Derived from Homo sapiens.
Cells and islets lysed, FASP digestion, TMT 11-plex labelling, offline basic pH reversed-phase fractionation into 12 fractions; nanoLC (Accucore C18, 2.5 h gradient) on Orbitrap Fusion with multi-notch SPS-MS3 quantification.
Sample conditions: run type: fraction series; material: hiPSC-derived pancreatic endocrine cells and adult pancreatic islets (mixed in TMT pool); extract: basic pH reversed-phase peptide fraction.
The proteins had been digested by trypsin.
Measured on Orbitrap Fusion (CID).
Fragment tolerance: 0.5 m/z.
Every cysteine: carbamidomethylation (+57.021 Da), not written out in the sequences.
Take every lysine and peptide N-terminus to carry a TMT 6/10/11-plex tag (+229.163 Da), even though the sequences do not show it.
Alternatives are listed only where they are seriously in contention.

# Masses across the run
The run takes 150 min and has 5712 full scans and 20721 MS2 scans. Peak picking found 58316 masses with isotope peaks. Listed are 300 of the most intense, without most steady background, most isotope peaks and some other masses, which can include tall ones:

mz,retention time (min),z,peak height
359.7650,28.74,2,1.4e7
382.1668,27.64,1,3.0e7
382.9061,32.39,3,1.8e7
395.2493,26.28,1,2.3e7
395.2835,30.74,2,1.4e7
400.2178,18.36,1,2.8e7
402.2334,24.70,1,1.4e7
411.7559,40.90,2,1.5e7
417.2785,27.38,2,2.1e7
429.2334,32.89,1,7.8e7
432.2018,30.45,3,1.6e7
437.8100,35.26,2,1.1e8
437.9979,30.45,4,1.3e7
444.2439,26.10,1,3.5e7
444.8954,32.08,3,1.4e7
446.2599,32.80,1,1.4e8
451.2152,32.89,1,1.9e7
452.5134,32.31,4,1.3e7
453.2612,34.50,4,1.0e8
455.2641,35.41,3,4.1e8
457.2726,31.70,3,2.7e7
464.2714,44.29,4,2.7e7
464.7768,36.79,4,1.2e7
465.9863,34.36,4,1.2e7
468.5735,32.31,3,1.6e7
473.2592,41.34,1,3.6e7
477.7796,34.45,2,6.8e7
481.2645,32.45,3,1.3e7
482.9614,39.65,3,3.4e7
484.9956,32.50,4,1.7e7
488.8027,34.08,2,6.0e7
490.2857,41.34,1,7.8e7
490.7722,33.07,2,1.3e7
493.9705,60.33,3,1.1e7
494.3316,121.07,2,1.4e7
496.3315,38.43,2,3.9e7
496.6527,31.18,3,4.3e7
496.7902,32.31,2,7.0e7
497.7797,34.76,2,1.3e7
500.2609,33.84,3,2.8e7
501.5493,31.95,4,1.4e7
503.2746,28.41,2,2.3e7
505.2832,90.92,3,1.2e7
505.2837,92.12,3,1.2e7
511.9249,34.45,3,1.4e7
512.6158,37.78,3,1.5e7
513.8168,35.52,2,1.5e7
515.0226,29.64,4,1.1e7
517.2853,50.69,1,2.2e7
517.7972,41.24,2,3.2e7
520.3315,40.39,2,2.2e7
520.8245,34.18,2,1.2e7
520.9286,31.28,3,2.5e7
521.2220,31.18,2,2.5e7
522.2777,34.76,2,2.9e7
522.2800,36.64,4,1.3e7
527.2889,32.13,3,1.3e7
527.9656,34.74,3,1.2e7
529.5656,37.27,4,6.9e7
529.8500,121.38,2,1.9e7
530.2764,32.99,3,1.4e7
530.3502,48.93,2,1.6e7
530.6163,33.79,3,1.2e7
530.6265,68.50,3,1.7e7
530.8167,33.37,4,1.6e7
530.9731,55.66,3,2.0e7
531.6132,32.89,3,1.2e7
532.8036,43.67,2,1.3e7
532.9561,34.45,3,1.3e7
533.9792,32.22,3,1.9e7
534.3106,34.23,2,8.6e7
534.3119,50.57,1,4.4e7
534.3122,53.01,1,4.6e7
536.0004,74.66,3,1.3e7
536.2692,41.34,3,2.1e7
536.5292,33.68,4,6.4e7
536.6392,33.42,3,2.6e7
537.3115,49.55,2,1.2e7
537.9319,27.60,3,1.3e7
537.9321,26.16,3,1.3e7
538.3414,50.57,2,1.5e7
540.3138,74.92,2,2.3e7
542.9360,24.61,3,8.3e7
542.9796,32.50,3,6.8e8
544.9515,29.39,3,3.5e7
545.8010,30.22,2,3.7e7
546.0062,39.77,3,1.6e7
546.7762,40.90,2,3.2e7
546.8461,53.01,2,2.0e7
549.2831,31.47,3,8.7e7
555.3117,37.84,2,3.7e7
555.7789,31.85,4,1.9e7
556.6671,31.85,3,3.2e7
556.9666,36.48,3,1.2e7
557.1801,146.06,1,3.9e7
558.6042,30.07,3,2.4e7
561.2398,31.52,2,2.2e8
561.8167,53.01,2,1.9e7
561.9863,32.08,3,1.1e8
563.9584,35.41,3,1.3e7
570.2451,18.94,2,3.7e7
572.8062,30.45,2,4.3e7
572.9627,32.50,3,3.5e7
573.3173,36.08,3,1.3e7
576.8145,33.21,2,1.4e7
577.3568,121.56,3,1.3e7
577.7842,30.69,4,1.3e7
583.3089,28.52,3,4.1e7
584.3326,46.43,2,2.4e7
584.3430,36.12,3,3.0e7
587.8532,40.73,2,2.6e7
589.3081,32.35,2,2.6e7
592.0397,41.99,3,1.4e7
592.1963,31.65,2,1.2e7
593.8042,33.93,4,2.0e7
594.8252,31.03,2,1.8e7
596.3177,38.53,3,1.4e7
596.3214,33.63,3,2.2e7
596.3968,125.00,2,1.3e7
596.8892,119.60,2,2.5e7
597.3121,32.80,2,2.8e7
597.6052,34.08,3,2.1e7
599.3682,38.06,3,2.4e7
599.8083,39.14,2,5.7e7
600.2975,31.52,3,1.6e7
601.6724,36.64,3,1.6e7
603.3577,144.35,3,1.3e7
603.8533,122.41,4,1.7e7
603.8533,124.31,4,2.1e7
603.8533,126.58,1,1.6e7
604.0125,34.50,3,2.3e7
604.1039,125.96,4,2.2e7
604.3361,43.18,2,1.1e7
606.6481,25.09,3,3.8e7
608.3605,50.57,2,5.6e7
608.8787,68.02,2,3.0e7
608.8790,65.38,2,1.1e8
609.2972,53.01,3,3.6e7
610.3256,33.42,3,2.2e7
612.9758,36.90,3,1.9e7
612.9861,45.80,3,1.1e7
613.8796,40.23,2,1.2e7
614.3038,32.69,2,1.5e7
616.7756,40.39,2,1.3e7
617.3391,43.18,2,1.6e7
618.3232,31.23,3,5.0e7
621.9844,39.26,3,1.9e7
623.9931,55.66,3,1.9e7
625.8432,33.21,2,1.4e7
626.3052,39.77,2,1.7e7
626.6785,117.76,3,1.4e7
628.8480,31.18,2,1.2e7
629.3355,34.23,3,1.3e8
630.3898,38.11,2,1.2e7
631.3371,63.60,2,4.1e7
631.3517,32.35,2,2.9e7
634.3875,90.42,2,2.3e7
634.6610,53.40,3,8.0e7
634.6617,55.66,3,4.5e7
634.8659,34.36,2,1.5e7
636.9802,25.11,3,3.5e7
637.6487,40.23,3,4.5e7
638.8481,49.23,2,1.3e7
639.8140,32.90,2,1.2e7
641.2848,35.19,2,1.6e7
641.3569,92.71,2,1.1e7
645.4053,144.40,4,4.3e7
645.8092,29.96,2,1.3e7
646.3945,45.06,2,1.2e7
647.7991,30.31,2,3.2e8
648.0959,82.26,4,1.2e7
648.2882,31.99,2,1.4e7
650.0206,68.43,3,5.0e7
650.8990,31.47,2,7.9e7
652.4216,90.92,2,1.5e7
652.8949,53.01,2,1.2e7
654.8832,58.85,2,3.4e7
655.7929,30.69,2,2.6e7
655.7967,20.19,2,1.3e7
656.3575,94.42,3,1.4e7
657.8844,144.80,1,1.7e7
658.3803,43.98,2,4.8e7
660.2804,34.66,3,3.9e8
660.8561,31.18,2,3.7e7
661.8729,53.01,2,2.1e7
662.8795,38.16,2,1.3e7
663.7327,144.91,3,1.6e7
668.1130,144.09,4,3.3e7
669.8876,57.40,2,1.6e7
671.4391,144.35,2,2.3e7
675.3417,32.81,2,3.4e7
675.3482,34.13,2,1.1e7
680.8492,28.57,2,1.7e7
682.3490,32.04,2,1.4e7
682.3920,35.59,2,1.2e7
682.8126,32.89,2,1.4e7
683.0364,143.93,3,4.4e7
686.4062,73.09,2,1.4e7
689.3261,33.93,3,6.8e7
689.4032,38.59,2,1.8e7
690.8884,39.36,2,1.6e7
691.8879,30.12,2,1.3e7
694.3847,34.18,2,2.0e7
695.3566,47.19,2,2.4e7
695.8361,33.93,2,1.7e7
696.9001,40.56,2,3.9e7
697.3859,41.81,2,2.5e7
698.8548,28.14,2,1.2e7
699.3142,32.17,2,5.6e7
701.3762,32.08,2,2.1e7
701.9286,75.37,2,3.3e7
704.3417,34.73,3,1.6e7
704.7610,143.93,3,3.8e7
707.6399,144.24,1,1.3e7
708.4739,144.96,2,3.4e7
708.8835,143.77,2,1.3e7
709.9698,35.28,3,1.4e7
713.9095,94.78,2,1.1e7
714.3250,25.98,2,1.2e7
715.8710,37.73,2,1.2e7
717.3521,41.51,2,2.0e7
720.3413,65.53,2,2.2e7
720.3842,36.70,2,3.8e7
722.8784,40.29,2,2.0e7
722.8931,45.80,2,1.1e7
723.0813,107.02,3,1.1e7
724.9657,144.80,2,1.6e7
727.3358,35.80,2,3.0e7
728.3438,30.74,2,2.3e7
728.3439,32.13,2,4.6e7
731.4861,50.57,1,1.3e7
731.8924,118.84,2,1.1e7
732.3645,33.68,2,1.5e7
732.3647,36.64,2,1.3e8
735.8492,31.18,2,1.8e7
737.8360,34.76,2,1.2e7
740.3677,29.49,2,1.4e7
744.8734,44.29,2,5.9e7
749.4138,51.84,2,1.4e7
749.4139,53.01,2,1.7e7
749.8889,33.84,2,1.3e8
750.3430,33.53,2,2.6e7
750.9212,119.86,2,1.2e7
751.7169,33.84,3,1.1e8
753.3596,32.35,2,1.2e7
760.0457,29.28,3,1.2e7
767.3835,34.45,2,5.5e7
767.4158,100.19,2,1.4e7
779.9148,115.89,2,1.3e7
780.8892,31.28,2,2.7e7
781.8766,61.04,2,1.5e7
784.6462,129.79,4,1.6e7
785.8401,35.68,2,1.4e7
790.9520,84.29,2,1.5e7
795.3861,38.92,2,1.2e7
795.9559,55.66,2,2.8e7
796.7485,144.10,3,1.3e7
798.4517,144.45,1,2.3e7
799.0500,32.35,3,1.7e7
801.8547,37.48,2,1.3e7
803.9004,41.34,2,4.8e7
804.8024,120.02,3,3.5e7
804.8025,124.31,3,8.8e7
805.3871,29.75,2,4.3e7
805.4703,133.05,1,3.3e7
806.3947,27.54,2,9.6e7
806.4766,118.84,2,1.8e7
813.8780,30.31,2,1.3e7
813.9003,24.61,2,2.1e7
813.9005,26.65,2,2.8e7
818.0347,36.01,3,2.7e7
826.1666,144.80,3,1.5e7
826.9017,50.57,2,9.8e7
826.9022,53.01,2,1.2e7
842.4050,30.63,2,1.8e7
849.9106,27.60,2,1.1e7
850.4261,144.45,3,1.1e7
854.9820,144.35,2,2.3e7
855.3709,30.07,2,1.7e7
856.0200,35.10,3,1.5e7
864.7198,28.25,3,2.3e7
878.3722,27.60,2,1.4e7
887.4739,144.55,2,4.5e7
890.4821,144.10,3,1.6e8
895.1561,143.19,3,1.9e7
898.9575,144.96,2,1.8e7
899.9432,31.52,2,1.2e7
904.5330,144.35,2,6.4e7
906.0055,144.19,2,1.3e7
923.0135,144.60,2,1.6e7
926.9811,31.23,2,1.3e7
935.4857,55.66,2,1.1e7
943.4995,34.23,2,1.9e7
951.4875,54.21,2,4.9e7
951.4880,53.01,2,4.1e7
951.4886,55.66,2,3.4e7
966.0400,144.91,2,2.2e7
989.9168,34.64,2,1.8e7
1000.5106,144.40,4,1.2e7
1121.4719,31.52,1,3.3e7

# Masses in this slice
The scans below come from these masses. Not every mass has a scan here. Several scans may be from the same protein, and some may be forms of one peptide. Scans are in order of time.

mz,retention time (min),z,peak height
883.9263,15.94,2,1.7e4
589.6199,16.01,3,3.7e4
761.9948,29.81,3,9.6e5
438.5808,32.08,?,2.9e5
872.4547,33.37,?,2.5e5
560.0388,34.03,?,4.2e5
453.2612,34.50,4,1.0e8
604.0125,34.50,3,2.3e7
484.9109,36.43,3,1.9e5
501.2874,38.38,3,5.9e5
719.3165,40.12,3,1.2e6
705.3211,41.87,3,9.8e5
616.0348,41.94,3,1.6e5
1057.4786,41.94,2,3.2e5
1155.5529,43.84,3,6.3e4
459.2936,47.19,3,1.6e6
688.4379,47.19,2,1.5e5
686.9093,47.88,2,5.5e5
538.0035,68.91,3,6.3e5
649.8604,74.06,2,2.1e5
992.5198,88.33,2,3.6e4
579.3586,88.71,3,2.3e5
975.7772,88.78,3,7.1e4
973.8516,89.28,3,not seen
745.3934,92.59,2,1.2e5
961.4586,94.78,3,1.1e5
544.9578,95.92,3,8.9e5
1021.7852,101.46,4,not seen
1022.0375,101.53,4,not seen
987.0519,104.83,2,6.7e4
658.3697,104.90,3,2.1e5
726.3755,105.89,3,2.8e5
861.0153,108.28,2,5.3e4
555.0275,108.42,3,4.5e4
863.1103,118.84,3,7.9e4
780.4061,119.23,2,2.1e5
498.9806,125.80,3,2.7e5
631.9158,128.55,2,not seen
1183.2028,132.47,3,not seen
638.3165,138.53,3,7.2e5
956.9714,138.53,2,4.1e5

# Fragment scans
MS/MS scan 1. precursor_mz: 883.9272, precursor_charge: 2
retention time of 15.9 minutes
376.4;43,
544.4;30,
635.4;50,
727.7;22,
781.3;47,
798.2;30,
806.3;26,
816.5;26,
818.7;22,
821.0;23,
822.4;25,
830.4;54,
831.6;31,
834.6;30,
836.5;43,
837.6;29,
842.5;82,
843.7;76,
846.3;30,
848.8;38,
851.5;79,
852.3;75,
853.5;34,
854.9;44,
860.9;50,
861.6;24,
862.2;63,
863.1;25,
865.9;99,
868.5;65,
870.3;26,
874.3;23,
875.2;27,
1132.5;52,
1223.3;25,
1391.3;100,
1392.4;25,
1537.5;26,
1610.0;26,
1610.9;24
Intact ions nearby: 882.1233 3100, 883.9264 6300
Peak assignments: b10 at 1132.5, y4 at 635.4, y1 at 376.4, b4 at 544.4, precursor-H2O++ at 875.2, b8 at 874.3
Candidates:
- AGGEGGSEEEGSDK (confidence 0.90)

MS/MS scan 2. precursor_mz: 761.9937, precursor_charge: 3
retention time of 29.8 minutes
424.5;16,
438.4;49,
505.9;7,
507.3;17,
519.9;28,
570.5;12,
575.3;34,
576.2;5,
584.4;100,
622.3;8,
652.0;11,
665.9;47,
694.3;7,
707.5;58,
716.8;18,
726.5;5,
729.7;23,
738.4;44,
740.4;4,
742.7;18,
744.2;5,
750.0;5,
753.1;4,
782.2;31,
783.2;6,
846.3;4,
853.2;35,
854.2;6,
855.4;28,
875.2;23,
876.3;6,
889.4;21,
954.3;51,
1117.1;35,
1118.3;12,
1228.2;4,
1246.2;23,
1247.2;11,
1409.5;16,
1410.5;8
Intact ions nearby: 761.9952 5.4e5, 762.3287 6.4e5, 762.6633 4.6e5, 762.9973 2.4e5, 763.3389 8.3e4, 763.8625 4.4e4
Peak assignments: b7++ at 584.4, b9-H2O++ at 707.5, y9 at 954.3, b5++ at 438.4, b8++ at 665.9, b4 at 738.4, y10 at 1117.1, y8 at 853.2, b3 at 575.3, y7 at 782.2, y14++ at 855.4, b6++ at 519.9, b5 at 875.2, y11 at 1246.2, b12++ at 889.4, b10-H2O++ at 742.7, b9++ at 716.8, y5 at 507.3, y12 at 1409.5, y10 isotope at 1118.3, y14+++ at 570.5, y11 isotope at 1247.2, y6 at 622.3, y12 isotope at 1410.5, y7 isotope at 783.2, y8 isotope at 854.2, b5 isotope at 876.3, b3 isotope at 576.2, y14-H2O++ at 846.3
Candidates:
- ESEYHYEYTACDSTGSR (confidence 0.99)

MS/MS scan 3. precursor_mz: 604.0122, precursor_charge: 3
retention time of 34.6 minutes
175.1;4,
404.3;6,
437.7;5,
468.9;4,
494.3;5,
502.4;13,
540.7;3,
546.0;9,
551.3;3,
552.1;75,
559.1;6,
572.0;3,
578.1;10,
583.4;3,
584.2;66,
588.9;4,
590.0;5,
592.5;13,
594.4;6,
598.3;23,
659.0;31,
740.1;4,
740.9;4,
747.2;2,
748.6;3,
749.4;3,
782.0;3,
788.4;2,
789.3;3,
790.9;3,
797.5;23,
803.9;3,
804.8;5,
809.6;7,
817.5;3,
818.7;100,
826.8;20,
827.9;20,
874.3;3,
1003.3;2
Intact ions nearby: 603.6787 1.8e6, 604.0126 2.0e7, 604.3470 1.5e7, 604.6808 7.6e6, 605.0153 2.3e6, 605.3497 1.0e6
Peak assignments: b10++ at 818.7, b8++ at 659.0, precursor-H2O+++ at 598.3, b5++ at 502.4, b10+++ at 546.0, b7++ at 594.4, y6++ at 404.3, b6++ at 559.1, y3 at 494.3, y7++ at 468.9, y1 at 175.1
Candidates:
- SAKEEIAEYRR (confidence 0.99)

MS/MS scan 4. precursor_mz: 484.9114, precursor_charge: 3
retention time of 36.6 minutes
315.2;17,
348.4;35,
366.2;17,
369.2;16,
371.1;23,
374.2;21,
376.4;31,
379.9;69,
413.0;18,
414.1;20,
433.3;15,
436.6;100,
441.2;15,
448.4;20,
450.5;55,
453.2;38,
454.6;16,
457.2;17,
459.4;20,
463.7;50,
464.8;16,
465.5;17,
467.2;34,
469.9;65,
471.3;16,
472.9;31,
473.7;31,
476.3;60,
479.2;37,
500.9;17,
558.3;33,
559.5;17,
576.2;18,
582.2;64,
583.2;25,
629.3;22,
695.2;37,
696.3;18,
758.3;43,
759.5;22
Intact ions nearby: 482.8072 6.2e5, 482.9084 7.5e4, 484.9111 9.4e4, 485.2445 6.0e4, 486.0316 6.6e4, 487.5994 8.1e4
Peak assignments: b6++ at 436.6, b5++ at 379.9, y4 at 582.2, b5 at 758.3, y3 at 453.2, y5 at 695.2, precursor-H2O+++ at 479.2, y5++ at 348.4, b3 or b8++ at 558.3, y4 isotope at 583.2, b4 at 629.3, y7++ at 448.4, y6++ at 413.0, y5 isotope at 696.3, b7++ at 500.9
Candidates:
- EAQAELEDYR (confidence 0.99)

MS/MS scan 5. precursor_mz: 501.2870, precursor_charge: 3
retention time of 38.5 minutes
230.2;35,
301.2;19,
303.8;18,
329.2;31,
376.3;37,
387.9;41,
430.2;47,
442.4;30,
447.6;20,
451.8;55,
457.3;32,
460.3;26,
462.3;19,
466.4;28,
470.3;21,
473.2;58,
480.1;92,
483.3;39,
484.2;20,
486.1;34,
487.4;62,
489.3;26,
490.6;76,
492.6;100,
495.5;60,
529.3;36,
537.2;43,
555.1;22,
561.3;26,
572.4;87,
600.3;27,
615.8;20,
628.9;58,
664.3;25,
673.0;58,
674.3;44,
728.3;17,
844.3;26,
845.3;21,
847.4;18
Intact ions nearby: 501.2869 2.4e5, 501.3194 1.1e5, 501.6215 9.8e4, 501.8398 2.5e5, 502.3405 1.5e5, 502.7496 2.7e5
Peak assignments: b9++ at 572.4, b7++ at 487.4, precursor-H2O+++ at 495.5, b10++ at 628.9, b6++ at 451.8, y4 at 430.2, b8++ at 537.2, b5++ at 387.9, y5 at 529.3, b2 at 457.3, y6 at 600.3, b11++ at 664.3, y7 at 728.3
Candidates:
- RAMGEQAVALAR (confidence 0.99)

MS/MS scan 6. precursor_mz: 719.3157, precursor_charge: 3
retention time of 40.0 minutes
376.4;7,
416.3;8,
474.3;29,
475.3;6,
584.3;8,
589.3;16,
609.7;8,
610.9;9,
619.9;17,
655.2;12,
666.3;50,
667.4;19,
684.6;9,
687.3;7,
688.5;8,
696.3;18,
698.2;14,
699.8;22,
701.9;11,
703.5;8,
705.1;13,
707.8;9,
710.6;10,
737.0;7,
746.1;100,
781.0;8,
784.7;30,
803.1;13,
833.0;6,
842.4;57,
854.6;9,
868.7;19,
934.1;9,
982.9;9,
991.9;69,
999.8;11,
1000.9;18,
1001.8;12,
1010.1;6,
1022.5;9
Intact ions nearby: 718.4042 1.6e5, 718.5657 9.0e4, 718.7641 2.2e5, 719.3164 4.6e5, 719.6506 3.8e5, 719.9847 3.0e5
Peak assignments: b11++ at 746.1, b16++ at 991.9, y15++ at 842.4, y6 at 666.3, y14++ at 784.7, b2 at 474.3, y6 isotope at 667.4, b14++ at 868.7, b3 at 589.3, b13++ at 803.1, b15++ at 934.1, b10++ at 688.5, b11-H2O++ at 737.0, b2 isotope at 475.3, y15-H2O++ at 833.0
Candidates:
- EDDRSWQGTADGGMMDR (confidence 0.99)

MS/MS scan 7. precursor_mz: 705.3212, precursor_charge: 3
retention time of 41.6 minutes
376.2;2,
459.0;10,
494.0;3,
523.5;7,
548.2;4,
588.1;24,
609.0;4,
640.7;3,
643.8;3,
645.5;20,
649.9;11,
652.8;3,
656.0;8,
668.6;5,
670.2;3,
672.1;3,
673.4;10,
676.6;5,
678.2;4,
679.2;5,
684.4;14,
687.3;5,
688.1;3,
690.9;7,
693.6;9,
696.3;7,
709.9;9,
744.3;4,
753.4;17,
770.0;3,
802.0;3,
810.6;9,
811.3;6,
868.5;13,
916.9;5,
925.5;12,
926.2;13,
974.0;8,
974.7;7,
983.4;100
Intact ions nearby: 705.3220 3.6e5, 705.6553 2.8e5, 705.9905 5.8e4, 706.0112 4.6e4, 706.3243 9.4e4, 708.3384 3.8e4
Peak assignments: b13++ at 983.4, b6++ at 588.1, b7++ at 645.5, b9++ at 753.4, b12++ at 926.2, b11++ at 868.5, b4++ at 459.0, b8++ at 709.9, y6 at 696.3, b5++ at 523.5, y6-NH3 at 679.2, y6-H2O at 678.2, y5 at 609.0
Candidates:
- ESLKEEDESDDDNM (confidence 0.99)

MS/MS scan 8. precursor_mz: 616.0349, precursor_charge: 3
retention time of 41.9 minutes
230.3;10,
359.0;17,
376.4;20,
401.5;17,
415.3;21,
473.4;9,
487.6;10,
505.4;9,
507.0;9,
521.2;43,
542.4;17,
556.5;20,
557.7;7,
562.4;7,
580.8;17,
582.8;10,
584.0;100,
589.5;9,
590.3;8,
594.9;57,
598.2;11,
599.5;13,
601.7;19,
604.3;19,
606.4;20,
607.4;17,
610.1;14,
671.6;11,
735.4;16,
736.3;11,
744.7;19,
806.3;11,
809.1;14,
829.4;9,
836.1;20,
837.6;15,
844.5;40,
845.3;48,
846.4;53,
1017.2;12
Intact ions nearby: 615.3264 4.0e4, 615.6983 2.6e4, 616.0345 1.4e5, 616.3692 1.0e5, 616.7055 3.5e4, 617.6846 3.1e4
Peak assignments: b5++ at 521.2, b3++ at 415.3, y3 at 606.4, b6++ at 556.5, y1 at 376.4, y9++ at 744.7, b2++ or b1 at 359.0, y4 at 735.4, precursor-H2O+++ at 610.1, b8++ at 671.6, y5 at 806.3, y2 at 505.4, b3 at 829.4
Candidates:
- EKLPNAETEK (confidence 0.99)

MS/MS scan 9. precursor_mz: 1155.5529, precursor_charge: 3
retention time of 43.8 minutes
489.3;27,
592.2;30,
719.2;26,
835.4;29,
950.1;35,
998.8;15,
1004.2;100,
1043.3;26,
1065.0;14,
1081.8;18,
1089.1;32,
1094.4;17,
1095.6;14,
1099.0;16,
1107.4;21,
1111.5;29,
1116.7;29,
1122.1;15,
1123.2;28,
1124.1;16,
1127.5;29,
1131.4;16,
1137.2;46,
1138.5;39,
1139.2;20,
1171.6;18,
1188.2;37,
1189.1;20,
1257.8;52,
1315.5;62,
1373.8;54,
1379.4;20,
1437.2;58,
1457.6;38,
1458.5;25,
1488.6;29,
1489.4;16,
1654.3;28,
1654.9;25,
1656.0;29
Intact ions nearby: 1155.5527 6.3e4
Peak assignments: y14++ at 1004.2, b22++ at 1315.5, b24++ at 1437.2, y22++ at 1373.8, b21++ at 1257.8, b13 at 1457.6, y18++ or b10 at 1188.2, y23+++ or y6 at 950.1, y3 at 592.2, y5 at 835.4, y24++ at 1488.6, b3 at 489.3, b17++ at 1043.3, b5 at 719.2, b13 isotope at 1458.5, y10 at 1379.4, y17++ at 1139.2, b18-H2O++ at 1099.0
Candidates:
- SGDETPGSEVPGDKAAEEQGDDQDSEK (confidence 0.90)

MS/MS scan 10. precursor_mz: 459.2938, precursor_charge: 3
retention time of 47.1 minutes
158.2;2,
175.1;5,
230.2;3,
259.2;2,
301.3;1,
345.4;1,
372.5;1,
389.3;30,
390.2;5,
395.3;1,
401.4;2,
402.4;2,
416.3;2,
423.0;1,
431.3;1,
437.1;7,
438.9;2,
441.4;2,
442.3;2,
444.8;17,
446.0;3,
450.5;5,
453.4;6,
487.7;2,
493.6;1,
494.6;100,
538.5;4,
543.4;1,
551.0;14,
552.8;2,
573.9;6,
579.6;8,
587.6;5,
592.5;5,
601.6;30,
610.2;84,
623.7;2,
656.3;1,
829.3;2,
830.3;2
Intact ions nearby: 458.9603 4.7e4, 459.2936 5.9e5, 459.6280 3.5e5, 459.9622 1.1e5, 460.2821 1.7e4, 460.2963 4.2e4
Peak assignments: b5++ or y6++ at 494.6, b7++ at 601.6, y3 at 389.3, precursor-H2O+++ at 453.4, y3 isotope at 390.2, b7-H2O++ at 592.5, y1 at 175.1, y7++ at 538.5
Candidates:
- ASIKETLR (confidence 0.85)

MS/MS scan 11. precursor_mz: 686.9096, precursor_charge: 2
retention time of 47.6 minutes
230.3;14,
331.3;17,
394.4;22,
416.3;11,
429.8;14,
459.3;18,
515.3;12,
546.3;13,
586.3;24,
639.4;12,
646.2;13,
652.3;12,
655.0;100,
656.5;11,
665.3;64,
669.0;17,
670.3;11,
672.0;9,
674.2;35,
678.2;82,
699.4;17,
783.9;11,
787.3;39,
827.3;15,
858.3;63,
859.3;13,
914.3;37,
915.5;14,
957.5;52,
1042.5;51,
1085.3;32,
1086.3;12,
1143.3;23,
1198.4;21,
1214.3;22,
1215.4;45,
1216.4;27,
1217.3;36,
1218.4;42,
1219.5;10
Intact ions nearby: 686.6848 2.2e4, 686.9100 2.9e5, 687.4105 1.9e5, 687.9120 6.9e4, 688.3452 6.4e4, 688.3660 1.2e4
Peak assignments: precursor-H2O++ at 678.2, b6 at 858.3, b7 at 957.5, y9 at 1042.5, b5 at 787.3, y8 at 914.3, b4 at 674.2, b8 at 1085.3, y5 at 586.3, b9 at 1198.4, b2 at 459.3, y6 at 699.4, b1 at 331.3, y7 at 827.3, a4 at 646.2, b6 isotope at 859.3, b3 at 546.3, b8 isotope at 1086.3, y4 at 515.3, y3 at 416.3
Candidates:
- TQSQLAVQIR (confidence 0.99)

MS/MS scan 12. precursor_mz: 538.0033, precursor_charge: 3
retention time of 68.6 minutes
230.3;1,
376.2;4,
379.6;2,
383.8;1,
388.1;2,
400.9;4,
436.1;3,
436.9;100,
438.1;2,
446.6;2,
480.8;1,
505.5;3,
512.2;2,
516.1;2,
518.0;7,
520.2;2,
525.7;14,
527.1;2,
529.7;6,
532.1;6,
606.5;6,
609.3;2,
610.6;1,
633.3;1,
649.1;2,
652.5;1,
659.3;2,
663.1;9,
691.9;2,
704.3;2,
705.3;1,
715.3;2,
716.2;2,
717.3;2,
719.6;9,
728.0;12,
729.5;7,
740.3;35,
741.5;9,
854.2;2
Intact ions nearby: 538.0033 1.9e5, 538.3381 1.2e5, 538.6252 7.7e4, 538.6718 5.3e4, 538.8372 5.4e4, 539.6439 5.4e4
Peak assignments: b4++ at 436.9, y6 at 740.3, b9++ at 719.6, y6 isotope at 741.5, b8++ at 663.1, a3 at 729.5, precursor-H2O+++ at 532.1, b7++ at 606.5, y4-NH3 at 512.2
Candidates:
- GLKDPNQLIR (confidence 0.99)

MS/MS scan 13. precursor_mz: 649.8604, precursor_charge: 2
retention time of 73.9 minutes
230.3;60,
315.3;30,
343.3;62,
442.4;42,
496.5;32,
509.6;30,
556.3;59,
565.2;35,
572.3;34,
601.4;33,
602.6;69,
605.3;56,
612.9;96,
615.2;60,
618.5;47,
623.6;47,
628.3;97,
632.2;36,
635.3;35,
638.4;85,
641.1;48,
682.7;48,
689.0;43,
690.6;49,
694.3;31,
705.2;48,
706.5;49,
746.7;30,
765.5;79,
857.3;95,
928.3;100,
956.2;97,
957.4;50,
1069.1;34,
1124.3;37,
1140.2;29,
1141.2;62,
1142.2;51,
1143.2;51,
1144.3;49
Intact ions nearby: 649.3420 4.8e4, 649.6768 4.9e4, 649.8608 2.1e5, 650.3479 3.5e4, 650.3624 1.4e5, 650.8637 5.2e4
Peak assignments: b5 at 928.3, y7 at 956.2, y6 at 857.3, b4 at 765.5, b1 at 343.3, b3 at 605.3, y7 isotope at 957.4, precursor-H2O++ at 641.1, b2 at 442.4, y5 at 694.3, a1 at 315.3
Candidates:
- LVYCYPVR (confidence 0.99)

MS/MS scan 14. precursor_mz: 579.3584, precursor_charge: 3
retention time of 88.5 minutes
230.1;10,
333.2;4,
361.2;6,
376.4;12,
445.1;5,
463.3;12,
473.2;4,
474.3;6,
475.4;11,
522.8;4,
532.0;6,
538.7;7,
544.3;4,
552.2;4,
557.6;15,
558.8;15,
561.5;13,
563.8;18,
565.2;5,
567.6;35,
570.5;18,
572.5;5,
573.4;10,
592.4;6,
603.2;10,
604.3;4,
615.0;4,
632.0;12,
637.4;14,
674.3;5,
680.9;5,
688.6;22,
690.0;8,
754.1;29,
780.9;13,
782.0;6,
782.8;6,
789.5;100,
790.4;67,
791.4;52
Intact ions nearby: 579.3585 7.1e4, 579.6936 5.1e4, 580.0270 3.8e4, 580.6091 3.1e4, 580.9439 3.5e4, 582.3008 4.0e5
Peak assignments: y6++ at 567.6, y8++ at 688.6, b6-H2O++ at 563.8, b7++ at 637.4, y7++ at 632.0, y1 at 376.4, y2 at 463.3, y4++ at 475.4, b3 at 603.2, b2 at 474.3, y3 at 592.4, b1 at 361.2, y5++ at 532.0, b4 at 674.3, b8++ at 680.9, b3 isotope at 604.3, a1 at 333.2
Candidates:
- MIEAIKESK (confidence 0.99)

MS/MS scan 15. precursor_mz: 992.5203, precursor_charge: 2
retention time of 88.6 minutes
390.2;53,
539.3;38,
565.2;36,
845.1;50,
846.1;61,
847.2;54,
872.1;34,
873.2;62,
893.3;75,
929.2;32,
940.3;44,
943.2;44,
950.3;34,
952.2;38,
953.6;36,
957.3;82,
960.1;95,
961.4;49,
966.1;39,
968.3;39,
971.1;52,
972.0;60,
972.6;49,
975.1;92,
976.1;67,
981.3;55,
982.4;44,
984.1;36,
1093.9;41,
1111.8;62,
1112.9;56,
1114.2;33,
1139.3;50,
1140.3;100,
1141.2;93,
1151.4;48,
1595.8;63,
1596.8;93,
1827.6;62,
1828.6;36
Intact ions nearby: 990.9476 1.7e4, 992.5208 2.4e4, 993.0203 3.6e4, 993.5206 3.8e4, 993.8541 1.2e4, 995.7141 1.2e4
Peak assignments: b1 at 390.2, y8 at 1139.3, b6 at 845.1, b10-H2O at 1151.4, y2 at 539.3
Candidates:
- CPAGTEPAVGFEYK (confidence 0.90)

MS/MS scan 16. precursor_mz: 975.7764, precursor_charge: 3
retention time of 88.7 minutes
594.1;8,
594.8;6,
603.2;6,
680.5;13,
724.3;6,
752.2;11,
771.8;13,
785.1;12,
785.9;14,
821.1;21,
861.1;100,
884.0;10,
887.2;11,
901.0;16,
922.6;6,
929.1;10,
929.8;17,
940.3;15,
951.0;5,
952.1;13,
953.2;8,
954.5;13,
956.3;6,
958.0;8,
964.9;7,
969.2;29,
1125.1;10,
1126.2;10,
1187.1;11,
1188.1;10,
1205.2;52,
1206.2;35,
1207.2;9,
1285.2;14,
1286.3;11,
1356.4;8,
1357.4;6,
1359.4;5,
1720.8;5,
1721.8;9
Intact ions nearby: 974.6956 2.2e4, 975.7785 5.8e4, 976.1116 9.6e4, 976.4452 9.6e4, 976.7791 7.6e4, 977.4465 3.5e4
Peak assignments: y15++ or y22+++ at 861.1, b8 at 1205.2, b8 isotope at 1206.2, y7 at 969.2, b13++ at 821.1, b15++ at 929.8, b14++ at 901.0, y17++ at 940.3, y10 at 1285.2, y7-NH3 at 952.1, b12++ at 785.1, b5 at 887.2, y10 isotope at 1286.3, y11 at 1356.4, y7-NH3 isotope at 953.2, y11 isotope at 1357.4, b8++ at 603.2, b10 at 1359.4
Candidates:
- NQYHDCSAPGPLACGVPYTCCIR (confidence 0.90)

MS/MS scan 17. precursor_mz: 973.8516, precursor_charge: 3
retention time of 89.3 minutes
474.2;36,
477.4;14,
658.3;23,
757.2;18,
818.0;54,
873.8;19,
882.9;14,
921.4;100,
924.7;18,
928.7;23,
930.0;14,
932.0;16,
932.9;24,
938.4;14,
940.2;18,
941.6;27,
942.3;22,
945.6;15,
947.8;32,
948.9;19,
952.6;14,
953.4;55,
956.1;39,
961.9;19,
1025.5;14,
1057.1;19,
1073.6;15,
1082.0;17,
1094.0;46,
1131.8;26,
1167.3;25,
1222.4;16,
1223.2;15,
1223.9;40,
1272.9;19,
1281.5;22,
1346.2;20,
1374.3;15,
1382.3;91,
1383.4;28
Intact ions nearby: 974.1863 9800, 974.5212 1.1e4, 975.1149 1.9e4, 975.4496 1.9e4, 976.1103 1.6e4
Peak assignments: y10++ at 818.0, b16++ at 1094.0, y18++ at 1223.9, b2 at 474.2, y16++ at 1131.8, y17++ at 1167.3, b4 at 658.3, y19++ at 1281.5, b5 at 757.2, y15++ at 1082.0, y12++ at 932.0, b18++ at 1222.4, y14++ at 1025.5, y11++ at 882.9, y2 at 477.4
Candidates:
- EDIAVNGEVEGKEEVEQETK (confidence 0.99)

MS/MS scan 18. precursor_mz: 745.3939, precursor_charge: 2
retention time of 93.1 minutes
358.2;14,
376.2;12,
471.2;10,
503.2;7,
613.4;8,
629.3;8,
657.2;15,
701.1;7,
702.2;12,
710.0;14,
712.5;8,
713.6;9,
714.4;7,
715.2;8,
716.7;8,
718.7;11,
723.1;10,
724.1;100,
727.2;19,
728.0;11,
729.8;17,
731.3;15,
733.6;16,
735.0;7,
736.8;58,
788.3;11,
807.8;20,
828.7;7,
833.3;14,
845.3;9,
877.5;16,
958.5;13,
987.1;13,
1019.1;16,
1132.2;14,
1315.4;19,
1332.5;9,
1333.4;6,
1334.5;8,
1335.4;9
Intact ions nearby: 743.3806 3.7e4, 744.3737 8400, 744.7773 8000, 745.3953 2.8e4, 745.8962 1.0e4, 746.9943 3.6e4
Peak assignments: precursor-H2O++ at 736.8, b9 at 1315.4, b3 at 657.2, y7 at 833.3, b1 at 358.2, b6 at 958.5, y6 at 702.2, b4 at 788.3, b2 at 471.2, b5 at 845.3, a3 at 629.3
Candidates:
- QLWMGLQNDR (confidence 0.99)

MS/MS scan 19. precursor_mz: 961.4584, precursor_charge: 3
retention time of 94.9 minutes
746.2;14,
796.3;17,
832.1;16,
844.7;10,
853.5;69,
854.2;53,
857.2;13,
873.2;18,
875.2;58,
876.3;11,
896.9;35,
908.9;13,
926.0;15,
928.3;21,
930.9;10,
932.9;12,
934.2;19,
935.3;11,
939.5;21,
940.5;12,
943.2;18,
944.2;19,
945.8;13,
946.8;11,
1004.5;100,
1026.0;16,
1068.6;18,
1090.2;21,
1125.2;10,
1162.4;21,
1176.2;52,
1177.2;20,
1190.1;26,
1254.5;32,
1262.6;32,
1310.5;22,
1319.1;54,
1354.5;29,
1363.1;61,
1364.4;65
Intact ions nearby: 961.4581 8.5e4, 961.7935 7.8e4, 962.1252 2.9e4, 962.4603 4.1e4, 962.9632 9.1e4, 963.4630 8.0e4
Peak assignments: b14++ at 1004.5, y7 at 875.2, b19++ at 1319.1, b12++ at 854.2, y9 at 1176.2, y13++ at 896.9, y20++ at 1262.6, b18++ at 1254.5, b20++ at 1354.5, b17++ at 1190.1, b8 or y16++ at 1090.2, y18++ at 1162.4, b7-H2O at 943.2, b11++ at 796.3, b6 at 832.1, y15++ at 1026.0, y6 at 746.2, y7-H2O at 857.2, y7 isotope at 876.3
Candidates:
- ESLGSEEESGKDWDELEEEAR (confidence 0.99)

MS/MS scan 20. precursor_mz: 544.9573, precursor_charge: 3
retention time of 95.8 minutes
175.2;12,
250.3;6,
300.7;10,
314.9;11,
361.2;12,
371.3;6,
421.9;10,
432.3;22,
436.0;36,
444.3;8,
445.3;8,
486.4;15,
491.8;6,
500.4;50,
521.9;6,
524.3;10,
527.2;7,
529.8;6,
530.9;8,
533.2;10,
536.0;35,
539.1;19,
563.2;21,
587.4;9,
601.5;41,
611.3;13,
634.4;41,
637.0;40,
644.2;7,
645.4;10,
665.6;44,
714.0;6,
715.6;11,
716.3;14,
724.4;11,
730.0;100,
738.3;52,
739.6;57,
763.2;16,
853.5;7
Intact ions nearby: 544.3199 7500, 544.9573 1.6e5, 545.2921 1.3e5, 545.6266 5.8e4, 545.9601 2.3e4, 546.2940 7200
Peak assignments: b11++ at 730.0, b6++ at 500.4, b10++ at 665.6, y6 at 634.4, b8++ at 601.5, b9++ at 637.0, b5++ at 436.0, b7++ at 536.0, y4 at 432.3, y5 at 563.2, precursor-H2O+++ at 539.1, y7 at 763.2, b3-NH3 at 611.3, y1 at 175.2, y3 at 361.2, b4-NH3 at 724.4, b3++ at 314.9, b5-NH3 at 853.5, b4++ at 371.3, b2++ at 250.3
Candidates:
- IRELEEAMAGER (confidence 0.99)

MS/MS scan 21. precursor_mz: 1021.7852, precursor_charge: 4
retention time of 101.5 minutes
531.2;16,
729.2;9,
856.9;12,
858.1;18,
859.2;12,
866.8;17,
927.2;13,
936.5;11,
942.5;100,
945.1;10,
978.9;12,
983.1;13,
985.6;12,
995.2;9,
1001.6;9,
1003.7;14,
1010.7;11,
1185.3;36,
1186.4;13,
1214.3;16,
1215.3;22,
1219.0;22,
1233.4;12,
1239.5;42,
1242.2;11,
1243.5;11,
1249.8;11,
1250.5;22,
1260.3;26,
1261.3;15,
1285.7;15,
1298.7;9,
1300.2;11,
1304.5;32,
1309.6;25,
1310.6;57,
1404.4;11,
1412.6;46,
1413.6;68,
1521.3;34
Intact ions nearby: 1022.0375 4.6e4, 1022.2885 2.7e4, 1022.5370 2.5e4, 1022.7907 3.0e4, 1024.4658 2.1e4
Peak assignments: y20+++ at 942.5, y20++ at 1412.6, b27+++ at 1239.5, y27+++ at 1185.3, b10 at 1260.3, y28+++ at 1219.0, y17++ at 1250.5, b6 at 858.1, y18+++ at 866.8, b3 at 531.2, y16++ at 1214.3, b10 isotope at 1261.3, b7-H2O at 927.2, y12++ at 856.9, b6 isotope at 859.2, y18++ at 1300.2, b7 at 945.1, b5 at 729.2
Candidates:
- AETPTESVSEPEVATKQELQEEEEQTKPPR (confidence 0.90)

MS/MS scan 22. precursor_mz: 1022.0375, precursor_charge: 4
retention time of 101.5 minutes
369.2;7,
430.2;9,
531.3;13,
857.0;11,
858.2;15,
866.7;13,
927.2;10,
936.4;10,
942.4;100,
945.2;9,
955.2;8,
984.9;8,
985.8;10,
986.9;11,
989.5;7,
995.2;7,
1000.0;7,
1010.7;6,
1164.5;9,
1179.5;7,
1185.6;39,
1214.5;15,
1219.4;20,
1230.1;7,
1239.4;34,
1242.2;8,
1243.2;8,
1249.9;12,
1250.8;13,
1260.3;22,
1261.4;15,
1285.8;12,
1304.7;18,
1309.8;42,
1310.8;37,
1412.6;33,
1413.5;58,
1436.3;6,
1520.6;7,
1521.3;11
Peak assignments: y20+++ at 942.4, y27+++ at 1185.6, b27+++ at 1239.4, y20++ at 1412.6, b10 at 1260.3, y16++ at 1214.5, b10 isotope at 1261.4, b6 at 858.2, b3 at 531.3, y18+++ at 866.7, y17++ at 1249.9, y22++ at 1521.3, y12++ at 857.0, y14++ at 985.8, b7-H2O at 927.2, y15++ at 1164.5, b7 at 945.2, b2 at 430.2, y6 at 955.2, y3 at 369.2, b22++ at 1436.3
Candidates:
- AETPTESVSEPEVATKQELQEEEEQTKPPR isolated at M+1 (confidence 0.98)

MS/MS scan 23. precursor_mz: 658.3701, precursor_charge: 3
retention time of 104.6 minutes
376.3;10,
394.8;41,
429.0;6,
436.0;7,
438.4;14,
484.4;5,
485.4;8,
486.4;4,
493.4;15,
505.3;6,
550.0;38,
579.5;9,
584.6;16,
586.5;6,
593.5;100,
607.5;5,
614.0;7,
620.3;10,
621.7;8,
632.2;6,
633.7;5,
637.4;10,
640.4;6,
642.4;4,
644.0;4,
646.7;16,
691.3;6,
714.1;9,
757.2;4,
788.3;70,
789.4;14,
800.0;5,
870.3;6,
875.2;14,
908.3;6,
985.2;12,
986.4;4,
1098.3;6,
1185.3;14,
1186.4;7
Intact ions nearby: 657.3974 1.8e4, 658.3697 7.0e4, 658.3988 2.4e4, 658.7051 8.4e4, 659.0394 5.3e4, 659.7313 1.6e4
Peak assignments: b10++ at 593.5, y5 at 788.3, y5++ at 394.8, b9++ at 550.0, b10-H2O++ or b10-NH3++ at 584.6, b8++ at 493.4, b10 at 1185.3, y5 isotope at 789.4, y6 at 875.2, y6++ at 438.4, b8 at 985.2, y10++ at 637.4, y3 at 620.3, y1 at 376.3, b10 isotope at 1186.4, b9 at 1098.3, y2 at 505.3, y4 at 691.3, b7 at 870.3, b8 isotope at 986.4, b6 at 757.2
Candidates:
- GVVTNGLDLSPADEK (confidence 0.99)

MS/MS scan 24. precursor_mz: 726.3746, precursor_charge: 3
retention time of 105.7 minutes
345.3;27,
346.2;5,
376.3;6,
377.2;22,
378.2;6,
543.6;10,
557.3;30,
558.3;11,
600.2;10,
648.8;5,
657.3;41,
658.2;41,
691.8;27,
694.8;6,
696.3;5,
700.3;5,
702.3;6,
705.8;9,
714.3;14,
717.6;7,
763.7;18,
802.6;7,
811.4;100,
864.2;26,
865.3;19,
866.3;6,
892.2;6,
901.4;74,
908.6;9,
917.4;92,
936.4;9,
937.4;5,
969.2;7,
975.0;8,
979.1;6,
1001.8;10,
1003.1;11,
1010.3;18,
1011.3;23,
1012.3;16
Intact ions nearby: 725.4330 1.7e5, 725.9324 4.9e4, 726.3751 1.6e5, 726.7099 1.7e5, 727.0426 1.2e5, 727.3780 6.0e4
Peak assignments: y12++ at 811.4, y14++ at 917.4, b12++ at 901.4, b8++ at 657.3, b3 at 557.3, b1 at 345.3, y7 at 864.2, y3 at 377.2, y7 isotope at 865.3, b10++ at 763.7, b9++ at 714.3, b3 isotope at 558.3, b7++ at 600.2, b6++ at 543.6, b13++ at 936.4, y3 isotope at 378.2, y6++ at 376.3
Candidates:
- DPDGNKIDLVCDAMR (confidence 0.99)

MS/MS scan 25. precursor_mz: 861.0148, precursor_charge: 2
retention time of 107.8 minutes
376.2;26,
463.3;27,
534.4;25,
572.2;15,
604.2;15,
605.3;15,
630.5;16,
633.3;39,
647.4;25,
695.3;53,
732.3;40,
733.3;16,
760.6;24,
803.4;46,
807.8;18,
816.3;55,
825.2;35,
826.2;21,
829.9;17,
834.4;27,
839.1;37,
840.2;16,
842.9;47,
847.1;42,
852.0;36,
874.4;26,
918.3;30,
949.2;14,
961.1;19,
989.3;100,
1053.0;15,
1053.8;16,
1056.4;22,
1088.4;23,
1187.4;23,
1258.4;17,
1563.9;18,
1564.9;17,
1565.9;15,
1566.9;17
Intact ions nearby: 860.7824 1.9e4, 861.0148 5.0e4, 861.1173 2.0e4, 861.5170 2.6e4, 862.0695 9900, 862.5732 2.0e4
Peak assignments: y8 at 989.3, b6 at 803.4, y6 at 847.1, b5 at 732.3, b4 at 633.3, precursor-H2O++ at 852.0, y7 at 918.3, y2 at 463.3, b7 at 874.4, y1 at 376.2, y4 at 647.4, y3 at 534.4, y5 at 760.6, y9 at 1088.4, b10 at 1187.4, b9-H2O at 1056.4, b11 at 1258.4, b5 isotope at 733.3, a4 at 605.3
Candidates:
- STSQVAASLLASK (confidence 0.99)

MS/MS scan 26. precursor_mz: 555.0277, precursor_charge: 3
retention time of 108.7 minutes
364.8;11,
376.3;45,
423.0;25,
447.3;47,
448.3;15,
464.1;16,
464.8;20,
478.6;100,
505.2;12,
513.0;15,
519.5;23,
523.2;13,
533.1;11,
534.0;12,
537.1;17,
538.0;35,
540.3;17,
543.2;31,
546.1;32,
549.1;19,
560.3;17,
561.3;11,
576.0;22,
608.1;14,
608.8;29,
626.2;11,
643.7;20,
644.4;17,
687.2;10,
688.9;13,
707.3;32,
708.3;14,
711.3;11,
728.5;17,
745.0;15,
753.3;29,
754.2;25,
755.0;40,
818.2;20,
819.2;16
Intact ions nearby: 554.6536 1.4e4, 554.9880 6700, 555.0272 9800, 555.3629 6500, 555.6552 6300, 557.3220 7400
Peak assignments: y7++ at 519.5, y8++ at 576.0, y4 at 728.5, b10++ at 745.0, y10++ at 688.9
Candidates:
- GPELPLVPVKR (confidence 0.99)

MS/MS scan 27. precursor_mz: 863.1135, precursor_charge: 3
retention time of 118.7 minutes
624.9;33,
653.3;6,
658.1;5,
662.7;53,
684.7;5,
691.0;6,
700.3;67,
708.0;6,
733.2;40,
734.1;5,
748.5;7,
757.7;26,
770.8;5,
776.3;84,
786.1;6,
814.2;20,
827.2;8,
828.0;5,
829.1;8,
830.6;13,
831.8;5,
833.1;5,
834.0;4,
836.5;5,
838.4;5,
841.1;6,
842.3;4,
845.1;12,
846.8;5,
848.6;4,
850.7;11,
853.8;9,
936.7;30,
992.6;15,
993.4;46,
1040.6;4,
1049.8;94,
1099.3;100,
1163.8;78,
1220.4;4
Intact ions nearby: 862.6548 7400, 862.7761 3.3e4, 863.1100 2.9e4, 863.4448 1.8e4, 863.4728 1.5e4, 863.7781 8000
Peak assignments: no assignments
Candidates: no confident match

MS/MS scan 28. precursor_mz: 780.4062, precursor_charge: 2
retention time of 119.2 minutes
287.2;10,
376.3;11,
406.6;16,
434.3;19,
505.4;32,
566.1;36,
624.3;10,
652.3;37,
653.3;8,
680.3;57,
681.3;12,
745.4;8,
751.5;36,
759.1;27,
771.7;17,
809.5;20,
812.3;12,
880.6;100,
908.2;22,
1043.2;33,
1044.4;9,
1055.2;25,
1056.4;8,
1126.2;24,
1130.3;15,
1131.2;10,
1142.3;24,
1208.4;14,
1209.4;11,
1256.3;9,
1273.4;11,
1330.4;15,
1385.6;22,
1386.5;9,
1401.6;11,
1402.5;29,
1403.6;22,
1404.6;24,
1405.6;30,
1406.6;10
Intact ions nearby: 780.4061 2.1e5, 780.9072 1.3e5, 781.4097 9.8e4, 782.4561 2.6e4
Peak assignments: b6 at 880.6, y5 at 680.3, b4 at 652.3, b5 at 751.5, b7 at 1043.2, b3 at 505.4, b10 at 1385.6, y7 at 908.2, y6 at 809.5, b2 at 434.3, y5 isotope at 681.3, y10 at 1273.4, a4 at 624.3, b1 at 287.2, b7 isotope at 1044.4, b10 isotope at 1386.5, b4 isotope at 653.3
Candidates:
- GFAFVQ[Deamidated]YVNER (confidence 0.99)

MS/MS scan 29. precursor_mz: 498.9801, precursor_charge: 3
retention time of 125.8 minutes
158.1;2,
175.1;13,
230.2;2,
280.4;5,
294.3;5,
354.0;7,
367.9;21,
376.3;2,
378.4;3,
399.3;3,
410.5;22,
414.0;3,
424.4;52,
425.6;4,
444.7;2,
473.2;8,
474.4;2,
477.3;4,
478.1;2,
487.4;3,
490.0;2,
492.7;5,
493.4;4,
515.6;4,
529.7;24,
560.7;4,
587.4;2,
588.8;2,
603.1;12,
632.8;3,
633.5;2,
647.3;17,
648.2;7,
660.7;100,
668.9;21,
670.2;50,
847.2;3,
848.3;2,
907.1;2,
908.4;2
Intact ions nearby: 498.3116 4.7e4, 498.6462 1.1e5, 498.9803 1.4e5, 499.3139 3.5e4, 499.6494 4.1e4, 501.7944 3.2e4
Peak assignments: b3++ at 424.4, b2++ at 367.9, y4 at 647.3, y4 isotope at 648.2, b1++ at 294.3, y1 at 376.3, y6 at 908.4, b1 at 587.4
Candidates:
- KFNSPSK (confidence 0.95)

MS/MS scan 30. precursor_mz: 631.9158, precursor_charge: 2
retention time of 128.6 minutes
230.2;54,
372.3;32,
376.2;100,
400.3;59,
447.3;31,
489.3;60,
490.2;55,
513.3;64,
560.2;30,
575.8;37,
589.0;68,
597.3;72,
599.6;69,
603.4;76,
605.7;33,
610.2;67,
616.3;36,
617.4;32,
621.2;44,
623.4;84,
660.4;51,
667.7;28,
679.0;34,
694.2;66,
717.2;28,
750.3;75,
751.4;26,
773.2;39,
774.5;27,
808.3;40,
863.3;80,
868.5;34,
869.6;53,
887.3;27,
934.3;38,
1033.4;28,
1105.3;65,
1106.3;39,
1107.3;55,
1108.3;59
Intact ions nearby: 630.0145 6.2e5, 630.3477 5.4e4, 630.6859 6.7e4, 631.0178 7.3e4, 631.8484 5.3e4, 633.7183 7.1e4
Peak assignments: y1 at 376.2, y5 at 863.3, y3 at 603.4, y4 at 750.3, b3 at 513.3, b2 at 400.3, b4 at 660.4, a2 at 372.3, b6 at 887.3, y4 isotope at 751.4
Candidates:
- GILFLNK (confidence 0.80)
- GLLFINK (confidence 0.15)
Leucine and isoleucine cannot be told apart here.

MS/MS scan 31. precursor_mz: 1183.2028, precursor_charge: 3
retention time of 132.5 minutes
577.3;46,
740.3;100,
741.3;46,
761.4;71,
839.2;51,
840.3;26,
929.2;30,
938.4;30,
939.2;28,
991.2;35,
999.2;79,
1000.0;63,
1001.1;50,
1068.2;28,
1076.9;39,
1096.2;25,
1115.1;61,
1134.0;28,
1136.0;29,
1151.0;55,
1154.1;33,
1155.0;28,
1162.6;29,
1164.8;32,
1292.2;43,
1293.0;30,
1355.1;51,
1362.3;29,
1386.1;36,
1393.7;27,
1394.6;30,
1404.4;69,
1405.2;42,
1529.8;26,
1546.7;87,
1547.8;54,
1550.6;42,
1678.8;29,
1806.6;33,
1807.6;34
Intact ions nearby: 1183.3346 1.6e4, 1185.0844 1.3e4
Peak assignments: y4 at 740.3, b12 at 1546.7, b4 at 761.4, b23++ at 1404.4, b12 isotope at 1547.8, b22++ at 1355.1, y5 or b13++ at 839.2, y3 at 577.3, y4 isotope at 741.3, b14 isotope at 1807.6, b14 at 1806.6, b6 at 929.2, y6 at 938.4, b10 at 1362.3, y23++ at 1393.7, b25++ at 1529.8
Candidates:
- ECELPAADSCAIMEGEDN[Deamidated]EEEVVYSNK (confidence 0.50)
- ECELPAADSCAIMEGEDNEEEVVYSNK isolated at M+1 (confidence 0.40)
The extra dalton could be deamidation or an isotope peak.

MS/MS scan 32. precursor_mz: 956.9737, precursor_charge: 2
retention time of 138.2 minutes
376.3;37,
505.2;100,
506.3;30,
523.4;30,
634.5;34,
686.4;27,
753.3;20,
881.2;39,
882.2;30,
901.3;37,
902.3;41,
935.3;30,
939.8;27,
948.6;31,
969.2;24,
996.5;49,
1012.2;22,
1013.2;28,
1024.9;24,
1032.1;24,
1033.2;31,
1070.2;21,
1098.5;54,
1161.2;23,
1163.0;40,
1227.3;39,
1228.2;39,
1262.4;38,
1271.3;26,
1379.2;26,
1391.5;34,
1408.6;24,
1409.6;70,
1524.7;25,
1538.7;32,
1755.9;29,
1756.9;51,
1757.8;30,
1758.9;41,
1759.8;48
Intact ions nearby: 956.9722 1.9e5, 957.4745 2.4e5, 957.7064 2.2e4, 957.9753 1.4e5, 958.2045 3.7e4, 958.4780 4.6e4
Peak assignments: b2 at 505.2, b5 at 881.2, b8 at 1227.3, y5 at 901.3, y1 at 376.3, b2 isotope at 506.3, y2 at 523.4, y3 at 686.4, y9 at 1408.6, b6 at 1012.2, b4 at 753.3
Candidates:
- CDFTQMSQYFK (confidence 0.99)

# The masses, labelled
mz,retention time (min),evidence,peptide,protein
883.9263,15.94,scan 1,AGGEGGSEEEGSDK,NEFM
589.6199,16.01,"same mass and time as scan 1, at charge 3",AGGEGGSEEEGSDK,NEFM
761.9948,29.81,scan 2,ESEYHYEYTACDSTGSR,ELAPOR1
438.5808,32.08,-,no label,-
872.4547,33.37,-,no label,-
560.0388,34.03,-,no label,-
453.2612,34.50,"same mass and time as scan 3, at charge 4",SAKEEIAEYRR,NEFM
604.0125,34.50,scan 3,SAKEEIAEYRR,NEFM
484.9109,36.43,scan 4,EAQAELEDYR,RAI14
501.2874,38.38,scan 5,RAMGEQAVALAR,PCCA
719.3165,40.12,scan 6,EDDRSWQGTADGGMMDR,SAFB
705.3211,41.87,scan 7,ESLKEEDESDDDNM,PSMA3
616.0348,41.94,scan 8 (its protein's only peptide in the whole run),EKLPNAETEK,TMEM186 (rests on one peptide)
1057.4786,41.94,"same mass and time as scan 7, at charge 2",ESLKEEDESDDDNM,PSMA3
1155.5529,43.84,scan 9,SGDETPGSEVPGDKAAEEQGDDQDSEK,HNRNPUL2
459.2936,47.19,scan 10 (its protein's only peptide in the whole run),ASIKETLR,CYP11A1 (rests on one peptide)
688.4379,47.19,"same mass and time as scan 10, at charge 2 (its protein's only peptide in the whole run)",ASIKETLR,CYP11A1 (rests on one peptide)
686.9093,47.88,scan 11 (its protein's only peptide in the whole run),TQSQLAVQIR,HTRA2 (rests on one peptide)
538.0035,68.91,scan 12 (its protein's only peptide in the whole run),GLKDPNQLIR,AP3B2 (rests on one peptide)
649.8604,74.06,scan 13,LVYCYPVR,PCIF1
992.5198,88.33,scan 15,CPAGTEPAVGFEYK,ELAPOR1
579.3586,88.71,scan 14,MIEAIKESK,SUPT16H
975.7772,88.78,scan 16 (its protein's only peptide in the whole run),NQYHDCSAPGPLACGVPYTCCIR,TSPAN15 (rests on one peptide)
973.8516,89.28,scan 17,EDIAVNGEVEGKEEVEQETK,NEFM
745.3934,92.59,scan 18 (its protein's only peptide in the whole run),QLWMGLQNDR,ATG5 (rests on one peptide)
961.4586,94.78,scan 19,ESLGSEEESGKDWDELEEEAR,SUPT16H
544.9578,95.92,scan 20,IRELEEAMAGER,LMNB2
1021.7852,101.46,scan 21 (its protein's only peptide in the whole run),AETPTESVSEPEVATKQELQEEEEQTKPPR,LIG1 (rests on one peptide)
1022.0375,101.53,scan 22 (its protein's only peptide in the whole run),AETPTESVSEPEVATKQELQEEEEQTKPPR isolated at M+1,LIG1 (rests on one peptide)
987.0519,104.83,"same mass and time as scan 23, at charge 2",GVVTNGLDLSPADEK,NEFM
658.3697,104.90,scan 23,GVVTNGLDLSPADEK,NEFM
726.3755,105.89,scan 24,DPDGNKIDLVCDAMR,ELP1
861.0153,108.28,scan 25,STSQVAASLLASK,CDKN2AIP
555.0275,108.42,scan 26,GPELPLVPVKR,SNRNP40
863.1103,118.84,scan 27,no label,-
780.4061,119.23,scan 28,GFAFVQ[Deamidated]YVNER,HNRNPC
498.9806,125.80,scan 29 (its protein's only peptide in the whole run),KFNSPSK,MDM4 (rests on one peptide)
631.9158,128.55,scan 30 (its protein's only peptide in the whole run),GILFLNK (I or L uncertain),PPP4R3B (or a close relative) (rests on one peptide)
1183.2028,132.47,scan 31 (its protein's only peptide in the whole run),ECELPAADSCAIMEGEDN[Deamidated]EEEVVYSNK (uncertain),ELAPOR2 (rests on one peptide)
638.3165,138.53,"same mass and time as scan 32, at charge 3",CDFTQMSQYFK,TOP1
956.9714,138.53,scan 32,CDFTQMSQYFK,TOP1

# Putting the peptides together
- Scans 1, 3, 17 and 23: 4 peptides of Neurofilament medium polypeptide (NEFM, P07197). These scans cover residues 312-322, 777-790, 798-817 and 828-842 of its 916 residues.
- Scans 2 and 15: 2 peptides of Endosome/lysosome-associated apoptosis and autophagy regulator 1 (ELAPOR1, Q6UXG2). These scans cover residues 51-67 and 411-424 of its 1013 residues.
- Scans 14 and 19: 2 peptides of FACT complex subunit SPT16 (SUPT16H, Q9Y5B9). These scans cover residues 121-129 and 978-998 of its 1047 residues.